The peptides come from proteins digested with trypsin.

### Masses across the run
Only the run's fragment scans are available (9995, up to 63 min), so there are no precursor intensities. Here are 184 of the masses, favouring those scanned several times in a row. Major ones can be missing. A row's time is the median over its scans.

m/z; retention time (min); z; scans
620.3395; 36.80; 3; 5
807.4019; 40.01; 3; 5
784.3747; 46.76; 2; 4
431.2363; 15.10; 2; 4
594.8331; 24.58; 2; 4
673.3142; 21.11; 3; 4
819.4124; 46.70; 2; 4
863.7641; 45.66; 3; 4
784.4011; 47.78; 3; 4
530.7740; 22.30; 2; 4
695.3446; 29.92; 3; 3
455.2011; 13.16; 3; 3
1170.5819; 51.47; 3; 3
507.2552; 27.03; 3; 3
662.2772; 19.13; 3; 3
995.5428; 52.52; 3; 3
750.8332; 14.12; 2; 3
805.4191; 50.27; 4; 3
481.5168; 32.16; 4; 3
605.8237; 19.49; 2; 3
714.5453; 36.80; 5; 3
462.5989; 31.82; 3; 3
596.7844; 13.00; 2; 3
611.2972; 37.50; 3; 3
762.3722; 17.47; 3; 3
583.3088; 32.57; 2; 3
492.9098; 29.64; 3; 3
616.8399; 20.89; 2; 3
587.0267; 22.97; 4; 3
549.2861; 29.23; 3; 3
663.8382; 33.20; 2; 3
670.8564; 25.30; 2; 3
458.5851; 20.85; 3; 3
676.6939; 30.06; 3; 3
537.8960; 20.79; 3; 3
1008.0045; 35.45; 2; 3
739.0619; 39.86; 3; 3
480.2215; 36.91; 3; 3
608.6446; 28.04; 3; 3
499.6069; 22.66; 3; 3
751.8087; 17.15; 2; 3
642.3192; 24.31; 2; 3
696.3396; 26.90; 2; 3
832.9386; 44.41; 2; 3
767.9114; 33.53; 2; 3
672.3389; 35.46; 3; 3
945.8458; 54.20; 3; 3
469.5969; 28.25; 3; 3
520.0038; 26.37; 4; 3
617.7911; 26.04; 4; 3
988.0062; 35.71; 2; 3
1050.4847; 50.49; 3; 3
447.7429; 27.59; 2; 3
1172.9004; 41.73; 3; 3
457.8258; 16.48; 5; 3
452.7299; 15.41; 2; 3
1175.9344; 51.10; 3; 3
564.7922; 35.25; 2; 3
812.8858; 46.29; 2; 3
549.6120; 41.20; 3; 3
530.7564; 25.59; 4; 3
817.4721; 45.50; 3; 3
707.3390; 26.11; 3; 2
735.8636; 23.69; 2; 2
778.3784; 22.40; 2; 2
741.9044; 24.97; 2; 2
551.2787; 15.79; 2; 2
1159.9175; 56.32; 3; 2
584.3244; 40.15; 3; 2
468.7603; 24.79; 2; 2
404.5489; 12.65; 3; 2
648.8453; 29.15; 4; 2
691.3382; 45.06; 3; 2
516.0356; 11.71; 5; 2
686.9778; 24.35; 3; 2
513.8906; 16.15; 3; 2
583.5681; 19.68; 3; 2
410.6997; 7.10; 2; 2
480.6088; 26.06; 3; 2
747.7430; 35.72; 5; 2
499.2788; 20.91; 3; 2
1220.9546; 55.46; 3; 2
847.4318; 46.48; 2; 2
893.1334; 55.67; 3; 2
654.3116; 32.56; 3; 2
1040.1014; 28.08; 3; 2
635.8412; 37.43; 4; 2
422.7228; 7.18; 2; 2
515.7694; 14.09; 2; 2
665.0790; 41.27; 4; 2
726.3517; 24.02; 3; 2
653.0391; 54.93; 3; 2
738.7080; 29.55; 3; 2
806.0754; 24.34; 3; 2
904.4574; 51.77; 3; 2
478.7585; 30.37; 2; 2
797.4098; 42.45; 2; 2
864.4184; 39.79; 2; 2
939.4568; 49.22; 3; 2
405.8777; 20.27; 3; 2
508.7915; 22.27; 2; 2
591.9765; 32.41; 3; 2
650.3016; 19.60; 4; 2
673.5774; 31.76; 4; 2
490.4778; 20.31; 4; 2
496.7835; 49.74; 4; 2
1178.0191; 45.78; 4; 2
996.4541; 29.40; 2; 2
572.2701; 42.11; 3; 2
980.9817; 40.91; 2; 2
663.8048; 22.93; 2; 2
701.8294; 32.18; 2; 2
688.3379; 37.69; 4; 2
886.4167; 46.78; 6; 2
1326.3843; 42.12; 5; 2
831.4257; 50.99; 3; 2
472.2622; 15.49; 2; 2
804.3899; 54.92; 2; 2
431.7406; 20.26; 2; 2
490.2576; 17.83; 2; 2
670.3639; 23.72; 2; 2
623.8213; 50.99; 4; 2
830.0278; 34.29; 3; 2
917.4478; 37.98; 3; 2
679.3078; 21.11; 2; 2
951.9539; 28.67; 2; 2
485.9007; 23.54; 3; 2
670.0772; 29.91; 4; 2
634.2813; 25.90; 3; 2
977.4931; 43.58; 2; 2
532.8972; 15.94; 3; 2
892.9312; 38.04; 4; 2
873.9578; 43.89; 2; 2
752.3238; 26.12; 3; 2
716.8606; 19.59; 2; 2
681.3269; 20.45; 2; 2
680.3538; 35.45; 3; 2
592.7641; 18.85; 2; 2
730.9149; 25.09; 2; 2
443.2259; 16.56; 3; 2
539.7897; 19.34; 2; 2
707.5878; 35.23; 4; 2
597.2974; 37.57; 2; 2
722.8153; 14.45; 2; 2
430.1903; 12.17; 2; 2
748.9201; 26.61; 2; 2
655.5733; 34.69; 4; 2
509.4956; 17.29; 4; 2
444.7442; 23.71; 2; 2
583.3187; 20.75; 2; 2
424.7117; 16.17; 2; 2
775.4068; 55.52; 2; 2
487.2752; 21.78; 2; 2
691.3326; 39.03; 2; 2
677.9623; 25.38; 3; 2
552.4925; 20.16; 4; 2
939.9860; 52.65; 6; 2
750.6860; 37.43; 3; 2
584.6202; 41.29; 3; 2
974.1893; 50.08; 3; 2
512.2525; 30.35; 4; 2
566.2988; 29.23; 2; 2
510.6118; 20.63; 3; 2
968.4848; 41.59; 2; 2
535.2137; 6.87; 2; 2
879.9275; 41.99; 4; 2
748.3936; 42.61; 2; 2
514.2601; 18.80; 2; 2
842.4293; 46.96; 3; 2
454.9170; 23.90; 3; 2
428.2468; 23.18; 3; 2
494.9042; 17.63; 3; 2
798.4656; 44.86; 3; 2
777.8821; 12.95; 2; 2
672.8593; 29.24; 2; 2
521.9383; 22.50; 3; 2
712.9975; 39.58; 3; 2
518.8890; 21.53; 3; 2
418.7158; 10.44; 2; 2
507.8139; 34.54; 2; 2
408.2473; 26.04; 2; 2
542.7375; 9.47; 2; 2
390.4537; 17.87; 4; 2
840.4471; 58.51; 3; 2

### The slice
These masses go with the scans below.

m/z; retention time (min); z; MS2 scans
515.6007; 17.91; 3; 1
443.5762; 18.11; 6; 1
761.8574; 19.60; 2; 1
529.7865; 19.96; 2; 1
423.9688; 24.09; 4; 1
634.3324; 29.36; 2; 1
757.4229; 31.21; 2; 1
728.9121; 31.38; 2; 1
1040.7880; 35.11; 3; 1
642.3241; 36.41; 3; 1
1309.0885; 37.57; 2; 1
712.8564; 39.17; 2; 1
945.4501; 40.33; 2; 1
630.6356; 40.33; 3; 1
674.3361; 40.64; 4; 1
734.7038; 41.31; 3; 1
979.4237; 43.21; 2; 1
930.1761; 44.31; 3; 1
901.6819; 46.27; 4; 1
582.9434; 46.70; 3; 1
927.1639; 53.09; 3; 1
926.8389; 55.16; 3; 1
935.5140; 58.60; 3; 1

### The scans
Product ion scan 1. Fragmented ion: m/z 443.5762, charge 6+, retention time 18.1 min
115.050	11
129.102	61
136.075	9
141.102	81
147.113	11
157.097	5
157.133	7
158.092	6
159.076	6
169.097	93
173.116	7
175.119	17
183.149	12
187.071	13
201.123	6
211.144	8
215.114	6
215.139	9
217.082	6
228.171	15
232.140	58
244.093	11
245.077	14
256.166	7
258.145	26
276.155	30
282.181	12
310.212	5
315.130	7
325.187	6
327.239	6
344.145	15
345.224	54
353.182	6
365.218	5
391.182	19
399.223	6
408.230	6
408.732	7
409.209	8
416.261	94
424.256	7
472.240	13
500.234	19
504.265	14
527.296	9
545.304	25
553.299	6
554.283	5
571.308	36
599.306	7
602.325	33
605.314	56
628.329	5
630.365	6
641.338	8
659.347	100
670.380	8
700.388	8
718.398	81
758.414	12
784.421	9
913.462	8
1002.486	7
Suggested sequence: unknown

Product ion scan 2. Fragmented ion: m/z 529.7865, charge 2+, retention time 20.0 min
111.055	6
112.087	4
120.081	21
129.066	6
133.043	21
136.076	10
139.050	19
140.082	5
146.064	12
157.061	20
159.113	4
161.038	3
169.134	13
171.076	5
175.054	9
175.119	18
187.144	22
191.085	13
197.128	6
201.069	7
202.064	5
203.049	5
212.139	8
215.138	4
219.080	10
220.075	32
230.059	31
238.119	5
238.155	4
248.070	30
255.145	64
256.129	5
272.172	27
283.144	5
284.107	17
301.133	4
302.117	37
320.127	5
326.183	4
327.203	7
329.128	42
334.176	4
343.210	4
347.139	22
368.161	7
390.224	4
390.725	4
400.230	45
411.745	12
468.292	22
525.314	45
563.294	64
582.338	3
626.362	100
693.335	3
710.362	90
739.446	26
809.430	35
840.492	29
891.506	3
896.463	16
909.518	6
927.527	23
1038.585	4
Suggested sequence: MSTITGPVPR (prob. 0.99)
Explained peaks:
y6	626.362
y2-NH3	255.145
y5	525.314
b3-H2O	302.117
y8	840.492
y2	272.172
y7	739.446
y9	927.527
y4	468.292
y1	175.119
a2	191.085
y8-H2O 2+	411.745
b2	219.080
b2-H2O	201.069
y9-H2O	909.518
b3	320.127
int TGP	256.129
int TGP-H2O	238.119
immonium R-NH3	112.087
Likely interfering peptide: C(cam)SVFYGAPR (2+), giving b2 248.070, y3 343.210, b3 347.139, y4 400.230, y5 563.294, y6 710.362, y7 809.430, y8 896.463

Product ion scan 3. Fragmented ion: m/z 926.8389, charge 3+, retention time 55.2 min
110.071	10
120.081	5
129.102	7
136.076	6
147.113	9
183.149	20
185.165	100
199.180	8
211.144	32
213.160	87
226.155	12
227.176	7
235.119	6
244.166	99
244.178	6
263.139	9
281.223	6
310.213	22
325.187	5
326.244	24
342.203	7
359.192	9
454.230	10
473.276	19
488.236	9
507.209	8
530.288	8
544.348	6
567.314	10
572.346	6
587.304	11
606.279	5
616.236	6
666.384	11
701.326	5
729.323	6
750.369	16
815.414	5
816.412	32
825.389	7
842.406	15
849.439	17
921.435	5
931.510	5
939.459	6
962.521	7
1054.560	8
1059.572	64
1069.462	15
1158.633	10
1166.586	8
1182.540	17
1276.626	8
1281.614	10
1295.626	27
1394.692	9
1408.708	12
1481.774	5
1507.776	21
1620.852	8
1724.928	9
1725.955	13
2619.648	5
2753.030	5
Suggested sequence: IVLLDESFHPLNELVPLVYVEDPK (prob. 0.99)
Explained peaks:
a2	185.165
y2	244.166
b2	213.160
y9	1059.572
int PL	211.144
b3	326.244
int LVP	310.213
b13	1507.776
int PL-CO	183.149
int PLVY	473.276
y7	849.439
y6	750.369
y2-H2O	226.155
int PLNELV	666.384
y5	587.304
int PLNEL	567.314
immonium H	110.071
int PLNE	454.230
y10	1158.633
int VY	263.139
y3	359.192
y4	488.236
y1	147.113
y15	1724.928
y9 2+	530.288
int YVED	507.209
int LL-CO	199.180
b9	1054.560
b14	1620.852
int LL	227.176
y1-H2O	129.102
y8	962.521
int LLD	342.203
immonium Y	136.076
int PLVYV	572.346
int HP	235.119
int PLN	325.187
immonium F	120.081
y16 2+	931.510

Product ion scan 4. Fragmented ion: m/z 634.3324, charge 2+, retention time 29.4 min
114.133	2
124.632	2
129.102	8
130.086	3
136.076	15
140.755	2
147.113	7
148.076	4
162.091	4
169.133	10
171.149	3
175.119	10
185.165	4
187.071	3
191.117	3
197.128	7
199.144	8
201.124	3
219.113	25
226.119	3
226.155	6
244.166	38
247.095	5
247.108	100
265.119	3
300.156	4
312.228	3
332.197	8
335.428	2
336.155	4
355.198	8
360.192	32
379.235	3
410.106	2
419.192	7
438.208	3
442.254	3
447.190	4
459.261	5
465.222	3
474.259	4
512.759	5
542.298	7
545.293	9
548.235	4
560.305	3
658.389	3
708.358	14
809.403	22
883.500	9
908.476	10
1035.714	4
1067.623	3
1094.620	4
Suggested sequence: (+26)-YGLVTYATEPK (prob. 0.90)
Explained peaks:
b2	247.108
y2	244.166
b3	360.192
a2	219.113
y7	809.403
immonium Y	136.076
y6	708.358
y8	908.476
y5	545.293
a3	332.197
y3-H2O	355.198
y1-H2O	129.102
y1	147.113
b5-H2O	542.298
y2-H2O	226.155
b4	459.261
a1	162.091
int TYA	336.155
y4	474.259
int VT	201.124
int TY	265.119
b5	560.305
y1-NH3	130.086

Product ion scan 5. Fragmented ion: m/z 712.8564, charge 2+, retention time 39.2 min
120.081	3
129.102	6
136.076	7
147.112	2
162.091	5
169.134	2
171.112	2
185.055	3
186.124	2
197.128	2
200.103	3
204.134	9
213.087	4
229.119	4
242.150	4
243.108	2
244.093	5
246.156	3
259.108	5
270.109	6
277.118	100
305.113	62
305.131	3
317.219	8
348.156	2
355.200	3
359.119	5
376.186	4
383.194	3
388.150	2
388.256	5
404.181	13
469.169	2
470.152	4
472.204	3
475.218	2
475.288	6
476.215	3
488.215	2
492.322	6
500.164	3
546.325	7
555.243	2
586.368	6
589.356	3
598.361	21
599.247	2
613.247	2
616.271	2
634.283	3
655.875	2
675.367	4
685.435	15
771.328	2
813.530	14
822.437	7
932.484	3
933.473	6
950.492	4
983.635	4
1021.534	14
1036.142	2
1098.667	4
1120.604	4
Suggested sequence: (+26)-DYVAQFEASALGK (prob. 0.85)
Explained peaks:
a2	277.118
b2	305.113
y10	1021.534
b3	404.181
y2	204.134
y3	317.219
y6	546.325
immonium Y	136.076
y8	822.437
y5	475.288
y9-NH3	933.473
y1-H2O	129.102
y4	388.256
a3	376.186
y7	675.367
y11	1120.604
int ALG	242.150
y9	950.492
int AQ	200.103
immonium F	120.081
int AQFE	476.215
y9-H2O	932.484
int FEA	348.156
y1	147.112
b4	475.218
int VA	171.112
y2-H2O	186.124

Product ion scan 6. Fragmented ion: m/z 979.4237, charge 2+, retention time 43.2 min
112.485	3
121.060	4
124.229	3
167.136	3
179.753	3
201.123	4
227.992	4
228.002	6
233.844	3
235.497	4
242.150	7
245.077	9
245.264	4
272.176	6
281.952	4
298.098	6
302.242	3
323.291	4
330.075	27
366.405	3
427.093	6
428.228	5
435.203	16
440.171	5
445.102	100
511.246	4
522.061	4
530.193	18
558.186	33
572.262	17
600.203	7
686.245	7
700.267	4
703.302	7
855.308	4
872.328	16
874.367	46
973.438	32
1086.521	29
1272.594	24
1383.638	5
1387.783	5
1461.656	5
Suggested sequence: C(pyrocam)GEDLQWLVGNMHC(cam)QK (prob. 0.70)
Explained peaks:
b4	445.102
y7	874.367
b5	558.186
y8	973.438
y9	1086.521
b3	330.075
y10	1272.594
a5	530.193
y4	572.262
b7	872.328
y3	435.203
int ED	245.077
y5	703.302
int LQ	242.150
b6	686.245
b4-H2O	427.093
int HC(cam)	298.098
int GNMH	440.171
y11-NH3	1383.638
int LQW	428.228

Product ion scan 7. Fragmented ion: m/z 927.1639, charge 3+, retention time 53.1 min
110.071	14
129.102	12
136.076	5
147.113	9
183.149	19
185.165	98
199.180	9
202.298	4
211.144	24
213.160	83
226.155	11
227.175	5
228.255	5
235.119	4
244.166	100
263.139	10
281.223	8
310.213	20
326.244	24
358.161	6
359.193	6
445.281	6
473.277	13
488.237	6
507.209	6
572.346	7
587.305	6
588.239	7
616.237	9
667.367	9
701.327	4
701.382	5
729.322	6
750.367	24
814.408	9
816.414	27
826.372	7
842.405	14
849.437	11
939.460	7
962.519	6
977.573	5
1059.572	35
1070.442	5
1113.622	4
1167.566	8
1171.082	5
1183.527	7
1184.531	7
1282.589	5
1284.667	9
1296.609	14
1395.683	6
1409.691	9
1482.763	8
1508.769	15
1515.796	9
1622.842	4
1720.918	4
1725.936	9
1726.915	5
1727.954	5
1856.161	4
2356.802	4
Compared with scan 3, the neutral mass is about 0.97 Da heavier. Shared peaks include scan 3's y2, y3, y4, y5, y6, y7, y8 and y9. Moved by the same mass: that scan's b13 to 1508.769, y15 to 1725.936.
Suggested sequence: IVLLDESFHPLN(deam)ELVPLVYVEDPK (prob. 0.95)
Explained peaks:
y2	244.166
a2	185.165
b2	213.160
y9	1059.572
int PL	211.144
b3	326.244
y6	750.367
int LVP	310.213
int PL-CO	183.149
b13	1508.769
immonium H	110.071
int PLVY	473.277
y1-H2O	129.102
y2-H2O	226.155
y7	849.437
int VY	263.139
int PLN(deam)ELV	667.367
y1	147.113
y15	1725.936
int LL-CO	199.180
y13	1515.796
int PLVYV	572.346
y5	587.305
int YVED	507.209
y3	359.193
int LDE	358.161
y8	962.519
y4	488.237
immonium Y	136.076
int LL	227.175
y20 2+	1171.082
int PLVYVE	701.382
b15	1720.918
int HP	235.119

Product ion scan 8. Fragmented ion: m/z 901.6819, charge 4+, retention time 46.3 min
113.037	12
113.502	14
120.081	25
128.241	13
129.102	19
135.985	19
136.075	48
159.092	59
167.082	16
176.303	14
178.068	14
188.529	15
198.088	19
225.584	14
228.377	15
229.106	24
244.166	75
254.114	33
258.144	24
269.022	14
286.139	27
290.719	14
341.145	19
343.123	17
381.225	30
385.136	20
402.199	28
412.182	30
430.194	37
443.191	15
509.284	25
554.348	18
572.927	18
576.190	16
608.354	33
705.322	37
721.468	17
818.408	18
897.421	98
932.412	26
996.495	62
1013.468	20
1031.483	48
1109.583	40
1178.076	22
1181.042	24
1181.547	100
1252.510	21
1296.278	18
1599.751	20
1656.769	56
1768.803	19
Suggested sequence: DGLWSASSQVVLPSSSAFQGPDDYLVC(cam)EVQHPK (prob. 0.90)
Explained peaks:
y7	897.421
y2	244.166
y8	996.495
immonium W	159.092
y14	1656.769
b10	1031.483
immonium Y	136.075
y9	1109.583
int PSSSA	430.194
y5	608.354
y3	381.225
int SSQV	402.199
b3	286.139
b9	932.412
immonium F	120.081
y4	509.284
a3	258.144
y21 2+	1181.042
b10-H2O	1013.468
int GPDD	385.136
y13	1599.751
y1-H2O	129.102

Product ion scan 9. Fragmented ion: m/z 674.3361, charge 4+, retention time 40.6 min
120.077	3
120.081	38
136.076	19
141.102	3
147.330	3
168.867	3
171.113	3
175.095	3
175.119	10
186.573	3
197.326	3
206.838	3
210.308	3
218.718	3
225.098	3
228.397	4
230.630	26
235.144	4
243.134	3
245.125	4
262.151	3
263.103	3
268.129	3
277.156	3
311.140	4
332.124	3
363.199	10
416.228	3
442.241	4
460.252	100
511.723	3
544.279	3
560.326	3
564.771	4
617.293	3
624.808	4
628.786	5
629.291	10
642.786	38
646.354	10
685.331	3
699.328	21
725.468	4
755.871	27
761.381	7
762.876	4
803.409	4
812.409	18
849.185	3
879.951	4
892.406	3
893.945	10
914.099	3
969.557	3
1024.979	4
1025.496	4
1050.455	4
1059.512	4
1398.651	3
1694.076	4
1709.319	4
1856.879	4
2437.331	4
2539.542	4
Suggested sequence: YVSHFETEGPHILLYFDSVPTSR (prob. 0.99)
Explained peaks:
y4	460.252
immonium F	120.081
b11 2+	642.786
b13 2+	755.871
y4 2+	230.630
b12 2+	699.328
immonium Y	136.076
b14 2+	812.409
y3	363.199
b15 2+	893.945
y6	646.354
y1	175.119
y7	761.381
a2	235.144
b14-H2O 2+	803.409
b9	1050.455
y4-H2O	442.241
b18-H2O 2+	1059.512
b2-H2O	245.125
int YF	311.140
int FD	263.103
y2	262.151
int SH	225.098
int LY	277.156

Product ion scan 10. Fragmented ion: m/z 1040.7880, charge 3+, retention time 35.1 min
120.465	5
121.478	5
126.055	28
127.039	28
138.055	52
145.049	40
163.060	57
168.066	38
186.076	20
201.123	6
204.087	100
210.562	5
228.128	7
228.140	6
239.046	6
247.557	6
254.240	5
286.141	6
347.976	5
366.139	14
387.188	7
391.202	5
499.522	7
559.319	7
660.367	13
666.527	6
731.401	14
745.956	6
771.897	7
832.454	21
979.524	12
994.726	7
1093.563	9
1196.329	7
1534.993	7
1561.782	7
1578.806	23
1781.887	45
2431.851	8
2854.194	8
Suggested sequence: SLGEVN(HexNAc2Hex7)FTATAEALR isolated at M+1 (prob. 0.90)
Explained peaks:
HexNAc oxonium	204.087
HexNAc fragment oxonium	138.055
Y1	1781.887
HexNAc-2H2O oxonium	168.066
Y0	1578.806
y8	832.454
HexNAc-H2O oxonium	186.076
y7	731.401
HexHexNAc oxonium	366.139
y6	660.367
y9	979.524
y10	1093.563
b4	387.188
y5	559.319
int GEV	286.141
b2	201.123

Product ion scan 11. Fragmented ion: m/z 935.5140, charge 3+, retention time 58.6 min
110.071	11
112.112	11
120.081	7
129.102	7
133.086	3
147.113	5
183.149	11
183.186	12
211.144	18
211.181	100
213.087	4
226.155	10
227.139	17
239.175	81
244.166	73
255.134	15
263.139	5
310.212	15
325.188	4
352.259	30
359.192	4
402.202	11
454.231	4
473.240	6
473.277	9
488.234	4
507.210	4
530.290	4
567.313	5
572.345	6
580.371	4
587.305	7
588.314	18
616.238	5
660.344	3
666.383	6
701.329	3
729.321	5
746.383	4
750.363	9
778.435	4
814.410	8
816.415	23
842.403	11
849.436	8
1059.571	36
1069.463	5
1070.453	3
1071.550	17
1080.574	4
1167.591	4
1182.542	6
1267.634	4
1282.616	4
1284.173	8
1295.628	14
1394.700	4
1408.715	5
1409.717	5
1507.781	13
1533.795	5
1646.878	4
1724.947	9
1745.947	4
Against scan 3, the neutral mass is about 26.03 Da heavier. The peaks in common include scan 3's y3, y4, y5, y6, y7, y9, y9 2+ and y15. Moved by the same mass: that scan's b3 to 352.259, b9 to 1080.574, b13 to 1533.795, b14 to 1646.878.
Suggested sequence: (+26)-IVLLDESFHPLNELVPLVYVEDPK (prob. 0.90)
Explained peaks:
a2	211.181
b2	239.175
y2	244.166
y9	1059.571
b3	352.259
int PL	211.144
y2-NH3	227.139
int LVP	310.212
immonium H	110.071
int PL-CO	183.149
a1	112.112
y2-H2O	226.155
y6	750.363
y15	1724.947
int PLVY	473.277
y7	849.436
y1-H2O	129.102
immonium F	120.081
y5	587.305
int PLVYV	572.345
int PLNELV	666.383
int PLNEL	567.313
y1	147.113
int VY	263.139
b13	1533.795
y4	488.234
b15	1745.947
b5	580.371
y3	359.192
int DP	213.087
b7-H2O	778.435
b14	1646.878
int YVED	507.210
y9 2+	530.290
int PLNE	454.231
int PLN	325.188
b9	1080.574

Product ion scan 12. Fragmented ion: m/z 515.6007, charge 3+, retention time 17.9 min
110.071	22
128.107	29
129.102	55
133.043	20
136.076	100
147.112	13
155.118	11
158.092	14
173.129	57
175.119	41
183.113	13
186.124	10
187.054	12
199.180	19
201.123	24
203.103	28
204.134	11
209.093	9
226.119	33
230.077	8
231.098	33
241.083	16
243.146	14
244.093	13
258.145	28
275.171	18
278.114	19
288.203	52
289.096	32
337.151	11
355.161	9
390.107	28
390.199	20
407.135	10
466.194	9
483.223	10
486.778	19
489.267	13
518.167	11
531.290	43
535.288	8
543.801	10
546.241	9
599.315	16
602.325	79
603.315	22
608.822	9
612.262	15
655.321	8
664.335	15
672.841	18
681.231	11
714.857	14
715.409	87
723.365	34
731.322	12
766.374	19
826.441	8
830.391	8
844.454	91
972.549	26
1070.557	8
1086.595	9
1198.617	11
Suggested sequence: VTEENKELANELR (prob. 0.99)
Explained peaks:
y7	844.454
y6	715.409
y5	602.325
a2	173.129
y2	288.203
y4	531.290
y1	175.119
y12 2+	723.365
int TE	231.098
int KE	258.145
int TE-CO	203.103
y8	972.549
b2	201.123
y8 2+	486.778
y11 2+	672.841
y10-H2O 2+	599.315
y11-NH3 2+	664.335
y12-NH3 2+	714.857
y1-NH3	158.092
int NK	243.146
b2-H2O	183.113
int EN	244.093
y10-NH3	1198.617
y9 2+	543.801
y9	1086.595
y7-H2O	826.441
y9-NH3 2+	535.288
b7	830.391

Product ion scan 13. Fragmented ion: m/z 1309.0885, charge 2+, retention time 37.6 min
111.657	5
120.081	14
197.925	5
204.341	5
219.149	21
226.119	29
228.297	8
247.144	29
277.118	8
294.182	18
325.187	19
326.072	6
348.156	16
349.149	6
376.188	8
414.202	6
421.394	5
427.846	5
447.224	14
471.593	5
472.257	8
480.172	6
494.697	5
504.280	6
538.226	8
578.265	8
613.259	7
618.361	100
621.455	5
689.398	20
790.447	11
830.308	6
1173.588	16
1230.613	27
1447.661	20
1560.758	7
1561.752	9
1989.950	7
Suggested sequence: VFEAMNSYDLGC(cam)GPGGGDTAPQVFK (prob. 0.99)
Explained peaks:
y5	618.361
b2	247.144
int PQ	226.119
y13	1230.613
a2	219.149
y15	1447.661
y6	689.398
int PQV	325.187
y2	294.182
int FEA	348.156
y12	1173.588
immonium F	120.081
b4	447.224
y7	790.447
y16 isotope	1561.752
int PQVF	472.257
b5	578.265
int FE	277.118
b3	376.188
y16	1560.758
int NSYD	480.172
y4-NH3	504.280

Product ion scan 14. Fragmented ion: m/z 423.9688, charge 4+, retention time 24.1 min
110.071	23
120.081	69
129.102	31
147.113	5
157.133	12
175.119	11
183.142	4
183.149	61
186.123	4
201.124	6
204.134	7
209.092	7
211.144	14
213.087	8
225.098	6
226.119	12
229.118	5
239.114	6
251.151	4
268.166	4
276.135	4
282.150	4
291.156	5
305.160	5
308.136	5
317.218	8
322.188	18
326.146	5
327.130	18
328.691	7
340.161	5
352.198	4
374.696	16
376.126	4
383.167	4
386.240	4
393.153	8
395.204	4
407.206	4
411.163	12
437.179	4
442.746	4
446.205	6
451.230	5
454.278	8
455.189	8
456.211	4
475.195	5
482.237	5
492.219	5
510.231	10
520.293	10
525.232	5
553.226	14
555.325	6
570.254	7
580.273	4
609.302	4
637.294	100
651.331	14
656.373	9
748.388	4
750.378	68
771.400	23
Suggested sequence: DGTHVVEALDTTHIGK (prob. 0.99)
Explained peaks:
y1-H2O	129.102
immonium H	110.071
y7	771.400
b4	411.163
b5	510.231
y6	656.373
y4	454.278
b4-H2O	393.153
y3	317.218
y2	204.134
y6 2+	328.691
y5	555.325
a5	482.237
y1	147.113
b5-H2O	492.219
y8 2+	442.746
a4	383.167
y2-H2O	186.123
b6	609.302

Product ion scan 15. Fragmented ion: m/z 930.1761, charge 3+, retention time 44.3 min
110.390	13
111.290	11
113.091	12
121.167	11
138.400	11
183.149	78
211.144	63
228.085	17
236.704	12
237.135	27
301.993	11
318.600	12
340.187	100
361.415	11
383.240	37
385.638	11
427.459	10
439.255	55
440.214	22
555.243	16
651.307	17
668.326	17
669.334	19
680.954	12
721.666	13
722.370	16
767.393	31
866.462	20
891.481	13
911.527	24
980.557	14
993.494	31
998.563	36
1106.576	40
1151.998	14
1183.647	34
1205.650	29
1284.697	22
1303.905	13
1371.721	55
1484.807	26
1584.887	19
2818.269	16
Suggested sequence: PIEVPLNDDLVVLSTGQSSGLATVHVK (prob. 0.99)
Explained peaks:
b3	340.187
a2	183.149
b2	211.144
b4	439.255
y14	1371.721
b10	1106.576
y3	383.240
y10	998.563
y12	1183.647
b9	993.494
b11	1205.650
int VH	237.135
y15	1484.807
y9	911.527
y13	1284.697
int PLND	440.214
int PLNDDL	668.326
int PLNDD	555.243
y10-H2O	980.557

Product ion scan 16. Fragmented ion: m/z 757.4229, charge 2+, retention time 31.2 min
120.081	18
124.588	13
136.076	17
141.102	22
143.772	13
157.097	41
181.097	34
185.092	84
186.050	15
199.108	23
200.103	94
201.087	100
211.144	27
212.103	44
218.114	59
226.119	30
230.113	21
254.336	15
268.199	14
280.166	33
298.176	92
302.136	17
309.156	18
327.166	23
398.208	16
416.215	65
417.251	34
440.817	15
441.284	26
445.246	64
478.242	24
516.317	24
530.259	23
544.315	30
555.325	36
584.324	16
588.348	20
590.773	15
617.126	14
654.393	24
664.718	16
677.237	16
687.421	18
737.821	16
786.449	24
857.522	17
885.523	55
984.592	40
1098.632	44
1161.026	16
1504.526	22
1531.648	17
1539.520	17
Suggested sequence: SPLFVGK(cam)VVNPTQA (prob. 0.75)
Explained peaks:
y2-NH3	201.087
y2-H2O	200.103
b3	298.176
b2	185.092
y4	416.215
b4	445.246
y2	218.114
b8	885.523
b10	1098.632
int NP	212.103
a2	157.097
b9	984.592
a4	417.251
int PT-H2O	181.097
b3-H2O	280.166
b5	544.315
int PL	211.144
int VGK(cam)V	441.284
b7	786.449
a5	516.317
int PTQ	327.166
int PT	199.108
y5	530.259
int TQ	230.113
immonium F	120.081
int PTQ-H2O	309.156
y3-NH3	302.136
a8	857.522
y4-H2O	398.208

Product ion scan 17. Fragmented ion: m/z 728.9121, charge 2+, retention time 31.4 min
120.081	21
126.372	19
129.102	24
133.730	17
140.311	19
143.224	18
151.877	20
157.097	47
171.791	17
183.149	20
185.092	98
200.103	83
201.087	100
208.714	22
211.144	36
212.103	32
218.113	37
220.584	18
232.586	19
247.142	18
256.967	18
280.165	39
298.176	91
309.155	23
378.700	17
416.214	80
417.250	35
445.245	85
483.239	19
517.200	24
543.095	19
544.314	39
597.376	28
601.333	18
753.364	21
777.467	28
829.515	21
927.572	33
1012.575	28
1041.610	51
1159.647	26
Suggested sequence: SPLFVGKVVNPTQA (prob. 0.98)
Explained peaks:
y2-NH3	201.087
b2	185.092
b3	298.176
b4	445.245
y2-H2O	200.103
y4	416.214
b10	1041.610
a2	157.097
b5	544.314
b3-H2O	280.165
y2	218.113
int PL	211.144
a4	417.250
b9	927.572
int NP	212.103
y10	1012.575
y11	1159.647
immonium F	120.081
int PL-CO	183.149
b6	601.333
int FV	247.142

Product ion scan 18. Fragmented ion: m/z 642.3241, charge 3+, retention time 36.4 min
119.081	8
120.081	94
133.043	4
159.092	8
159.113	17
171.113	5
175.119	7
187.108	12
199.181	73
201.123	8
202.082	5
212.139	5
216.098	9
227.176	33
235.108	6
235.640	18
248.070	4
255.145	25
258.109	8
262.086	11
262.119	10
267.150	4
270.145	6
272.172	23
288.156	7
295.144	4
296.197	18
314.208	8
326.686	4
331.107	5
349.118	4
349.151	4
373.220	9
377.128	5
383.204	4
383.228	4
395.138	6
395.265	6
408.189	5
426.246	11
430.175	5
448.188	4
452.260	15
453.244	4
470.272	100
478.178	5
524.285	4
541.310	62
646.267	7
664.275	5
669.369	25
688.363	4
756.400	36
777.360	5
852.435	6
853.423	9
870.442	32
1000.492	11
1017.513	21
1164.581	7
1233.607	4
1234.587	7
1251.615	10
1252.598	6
Suggested sequence: IISVTC(cam)SFFNSQAPTPR (prob. 0.99)
Explained peaks:
y4	470.272
immonium F	120.081
a2	199.181
y5	541.310
y7	756.400
b2	227.176
y8	870.442
y2-NH3	255.145
y6	669.369
y2	272.172
y9	1017.513
b3-H2O	296.197
y4 2+	235.640
int SV-CO	159.113
y4-H2O	452.260
int SV	187.108
int TC(cam)	262.086
y9-NH3	1000.492
int FN	262.119
y11	1251.615
y8-NH3	853.423
int SQ	216.098
y3	373.220
b3	314.208
int IS	201.123
int SVT	288.156
y11-NH3	1234.587
y10	1164.581
y1	175.119
y8-H2O	852.435
int SF	235.108
int APT	270.145
b4-H2O	395.265
int C(cam)SF	395.138
int C(cam)SF-H2O	377.128
int NS	202.082
int TC(cam)S-H2O	331.107
int C(cam)S	248.070
int FNS	349.151
int TC(cam)S	349.118
y4-NH3	453.244
int SVTC(cam)	448.188
y5-NH3	524.285
int FF-CO	267.150
immonium C(cam)	133.043
y11-H2O	1233.607
int FF	295.144

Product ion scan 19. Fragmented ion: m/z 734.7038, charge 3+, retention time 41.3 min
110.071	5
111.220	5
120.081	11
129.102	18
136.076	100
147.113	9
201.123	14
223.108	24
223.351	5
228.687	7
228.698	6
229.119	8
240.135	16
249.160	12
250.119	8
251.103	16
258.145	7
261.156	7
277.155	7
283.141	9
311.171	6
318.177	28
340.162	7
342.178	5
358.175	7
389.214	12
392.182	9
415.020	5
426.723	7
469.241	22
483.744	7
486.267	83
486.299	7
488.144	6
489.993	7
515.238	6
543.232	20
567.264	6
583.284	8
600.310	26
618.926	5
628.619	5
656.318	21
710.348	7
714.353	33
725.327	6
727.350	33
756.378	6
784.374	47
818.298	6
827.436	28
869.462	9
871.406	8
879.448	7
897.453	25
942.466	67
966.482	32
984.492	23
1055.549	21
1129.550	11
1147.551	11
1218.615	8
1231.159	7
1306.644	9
Suggested sequence: GGHSGFLAGLSYLDLNNPAGNK (prob. 0.99)
Explained peaks:
immonium Y	136.076
y5	486.267
y9	942.466
b9	784.374
y7	714.353
b8	727.350
b11-H2O	966.482
y8	827.436
y3	318.177
y6	600.310
b10	897.453
int SY-CO	223.108
b11	984.492
y5-NH3	469.241
y10	1055.549
b7	656.318
b6	543.232
y1-H2O	129.102
int SY	251.103
int GLS-H2O	240.135
int LS	201.123
int YL-CO	249.160
y4	389.214
b12	1147.551
immonium F	120.081
b12-H2O	1129.550
int YLD	392.182
int NPA	283.141
a10	869.462
y1	147.113
y6-NH3	583.284
int LD	229.119
y11	1218.615
int GLS	258.145
b11-H2O 2+	483.744
y2	261.156
int NPAG	340.162
b10-H2O	879.448
int YL	277.155
a6	515.238
a9	756.378
immonium H	110.071
int LNN	342.178

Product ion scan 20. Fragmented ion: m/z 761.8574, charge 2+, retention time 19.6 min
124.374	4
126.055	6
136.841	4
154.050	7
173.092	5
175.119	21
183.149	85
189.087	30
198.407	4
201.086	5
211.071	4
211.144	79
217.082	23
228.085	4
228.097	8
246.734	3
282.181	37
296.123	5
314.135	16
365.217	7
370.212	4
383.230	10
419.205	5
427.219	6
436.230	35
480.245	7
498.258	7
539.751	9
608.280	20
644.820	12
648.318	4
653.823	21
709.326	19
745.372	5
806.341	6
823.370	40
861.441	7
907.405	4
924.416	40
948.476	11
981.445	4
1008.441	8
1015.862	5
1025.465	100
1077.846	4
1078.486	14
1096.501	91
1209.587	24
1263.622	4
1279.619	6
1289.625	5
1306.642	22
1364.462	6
Suggested sequence: SEPLATTNTGDFNR (prob. 0.99)
Explained peaks:
y9	1025.465
y10	1096.501
int PL-CO	183.149
int PL	211.144
y8	924.416
y7	823.370
int PLA	282.181
y3	436.230
a2	189.087
y11	1209.587
b2	217.082
y12	1306.642
y12 2+	653.823
y1	175.119
y5	608.280
y6	709.326
b3	314.135
y10-H2O	1078.486
y12-H2O 2+	644.820
int PLAT	383.230
y10-H2O 2+	539.751
y9-NH3	1008.441
b5	498.258
b5-H2O	480.245
y7-NH3	806.341
b4	427.219
y3-NH3	419.205
int AT	173.092
b3-H2O	296.123

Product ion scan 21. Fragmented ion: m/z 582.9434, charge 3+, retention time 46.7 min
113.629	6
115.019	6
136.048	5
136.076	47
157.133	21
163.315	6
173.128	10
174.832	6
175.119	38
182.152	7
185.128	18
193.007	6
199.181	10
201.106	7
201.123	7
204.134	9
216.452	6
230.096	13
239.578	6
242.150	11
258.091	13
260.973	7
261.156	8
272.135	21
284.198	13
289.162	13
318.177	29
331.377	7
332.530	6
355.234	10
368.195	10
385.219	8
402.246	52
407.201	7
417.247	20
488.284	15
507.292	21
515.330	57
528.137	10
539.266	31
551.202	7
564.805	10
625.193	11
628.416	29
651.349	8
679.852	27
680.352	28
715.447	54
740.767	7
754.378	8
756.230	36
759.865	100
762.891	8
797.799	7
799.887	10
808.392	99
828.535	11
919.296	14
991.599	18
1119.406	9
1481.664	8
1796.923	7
Suggested sequence: MPC(cam)TEDYLSLILNR and a sodium ion in place of a proton (+21.982 Da), position not fixed by the fragments (prob. 0.90)
Explained peaks:
y12 2+	759.865
y13 2+	808.392
y4	515.330
y6	715.447
y3	402.246
immonium Y	136.076
y1	175.119
b6	756.230
y13 3+	539.266
y5	628.416
y11 2+ isotope	680.352
y11 2+	679.852
y2-NH3	272.135
y8	991.599
b7	919.296
int PC(cam)-CO	230.096
y2	289.162
int PC(cam)	258.091
int PC(cam)TED(na)	625.193
y7	828.535
int C(cam)TED(na)	528.137
y13-NH3 2+	799.887
int LS-CO	173.128
y9 2+	564.805
b9	1119.406
y3-NH3	385.219
int LS	201.123
a2	201.106

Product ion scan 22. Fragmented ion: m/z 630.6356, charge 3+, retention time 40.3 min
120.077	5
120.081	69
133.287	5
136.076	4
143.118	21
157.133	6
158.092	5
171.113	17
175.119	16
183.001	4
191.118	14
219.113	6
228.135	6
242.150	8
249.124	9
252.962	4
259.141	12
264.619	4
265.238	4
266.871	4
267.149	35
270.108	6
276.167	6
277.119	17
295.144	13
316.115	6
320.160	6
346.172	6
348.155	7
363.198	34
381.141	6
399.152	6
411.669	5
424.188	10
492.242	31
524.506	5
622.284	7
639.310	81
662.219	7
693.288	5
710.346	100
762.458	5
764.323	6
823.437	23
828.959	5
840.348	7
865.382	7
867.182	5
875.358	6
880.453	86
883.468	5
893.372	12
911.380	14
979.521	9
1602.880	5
Suggested sequence: FFEEGTEAVGLAFESTR (prob. 0.99)
Explained peaks:
y6	710.346
y8	880.453
y5	639.310
immonium F	120.081
a2	267.149
y3	363.198
y4	492.242
y7	823.437
int AV-CO	143.118
int AV	171.113
int FE	277.119
y1	175.119
b8	911.380
int AF-CO	191.118
b2	295.144
b8-H2O	893.372
y2-NH3	259.141
b3	424.188
int FE-CO	249.124
y9	979.521
int GLA	242.150
int AFE	348.155
b7	840.348
y5-NH3	622.284
y3-NH3	346.172
y5 2+	320.160
int AF	219.113
int EEG	316.115
y2	276.167
int AVG	228.135
b6-H2O	693.288
y1-NH3	158.092

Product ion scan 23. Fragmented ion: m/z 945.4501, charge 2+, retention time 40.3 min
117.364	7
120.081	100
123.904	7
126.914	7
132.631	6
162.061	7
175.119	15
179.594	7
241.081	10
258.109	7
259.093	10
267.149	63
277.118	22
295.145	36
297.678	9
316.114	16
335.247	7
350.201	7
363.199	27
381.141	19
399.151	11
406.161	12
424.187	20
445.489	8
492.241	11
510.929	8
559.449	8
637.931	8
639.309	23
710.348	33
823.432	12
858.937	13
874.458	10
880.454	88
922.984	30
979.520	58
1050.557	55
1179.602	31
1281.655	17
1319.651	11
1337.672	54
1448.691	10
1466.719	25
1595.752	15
Same neutral mass as scan 22, in a different charge state and at about the same time. Shared peaks include scan 22's y1, y3, y4, y5, y6, y7, y8 and y9.
Suggested sequence: FFEEGTEAVGLAFESTR (prob. 0.99)
Explained peaks:
immonium F	120.081
y8	880.454
a2	267.149
y9	979.520
y10	1050.557
y13	1337.672
b2	295.145
y6	710.348
y11	1179.602
y3	363.199
y14	1466.719
y5	639.309
int FE	277.118
b3	424.187
int EEG	316.114
y15	1595.752
y1	175.119
y7	823.432
int FEE	406.161
y13-H2O	1319.651
y4	492.241
int EE	259.093
y14-H2O	1448.691
int EE-H2O	241.081

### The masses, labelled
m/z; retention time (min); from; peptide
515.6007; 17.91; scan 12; VTEENKELANELR
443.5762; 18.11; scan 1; unknown
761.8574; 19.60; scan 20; SEPLATTNTGDFNR
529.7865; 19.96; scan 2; MSTITGPVPR
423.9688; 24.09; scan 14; DGTHVVEALDTTHIGK
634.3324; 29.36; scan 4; (+26)-YGLVTYATEPK
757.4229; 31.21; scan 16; SPLFVGK(cam)VVNPTQA (uncertain)
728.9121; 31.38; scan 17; SPLFVGKVVNPTQA
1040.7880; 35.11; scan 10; SLGEVN(HexNAc2Hex7)FTATAEALR isolated at M+1
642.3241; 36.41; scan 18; IISVTC(cam)SFFNSQAPTPR
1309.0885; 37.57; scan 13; VFEAMNSYDLGC(cam)GPGGGDTAPQVFK
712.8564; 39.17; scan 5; (+26)-DYVAQFEASALGK
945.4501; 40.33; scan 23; FFEEGTEAVGLAFESTR
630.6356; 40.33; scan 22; FFEEGTEAVGLAFESTR
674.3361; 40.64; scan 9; YVSHFETEGPHILLYFDSVPTSR
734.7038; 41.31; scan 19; GGHSGFLAGLSYLDLNNPAGNK
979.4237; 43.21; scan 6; C(pyrocam)GEDLQWLVGNMHC(cam)QK (uncertain)
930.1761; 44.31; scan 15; PIEVPLNDDLVVLSTGQSSGLATVHVK
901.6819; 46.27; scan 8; DGLWSASSQVVLPSSSAFQGPDDYLVC(cam)EVQHPK
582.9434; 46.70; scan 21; MPC(cam)TEDYLSLILNR + a sodium ion in place of a proton (+21.982 Da) (site open)
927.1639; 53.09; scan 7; IVLLDESFHPLN(deam)ELVPLVYVEDPK
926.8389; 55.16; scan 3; IVLLDESFHPLNELVPLVYVEDPK
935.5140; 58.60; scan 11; (+26)-IVLLDESFHPLNELVPLVYVEDPK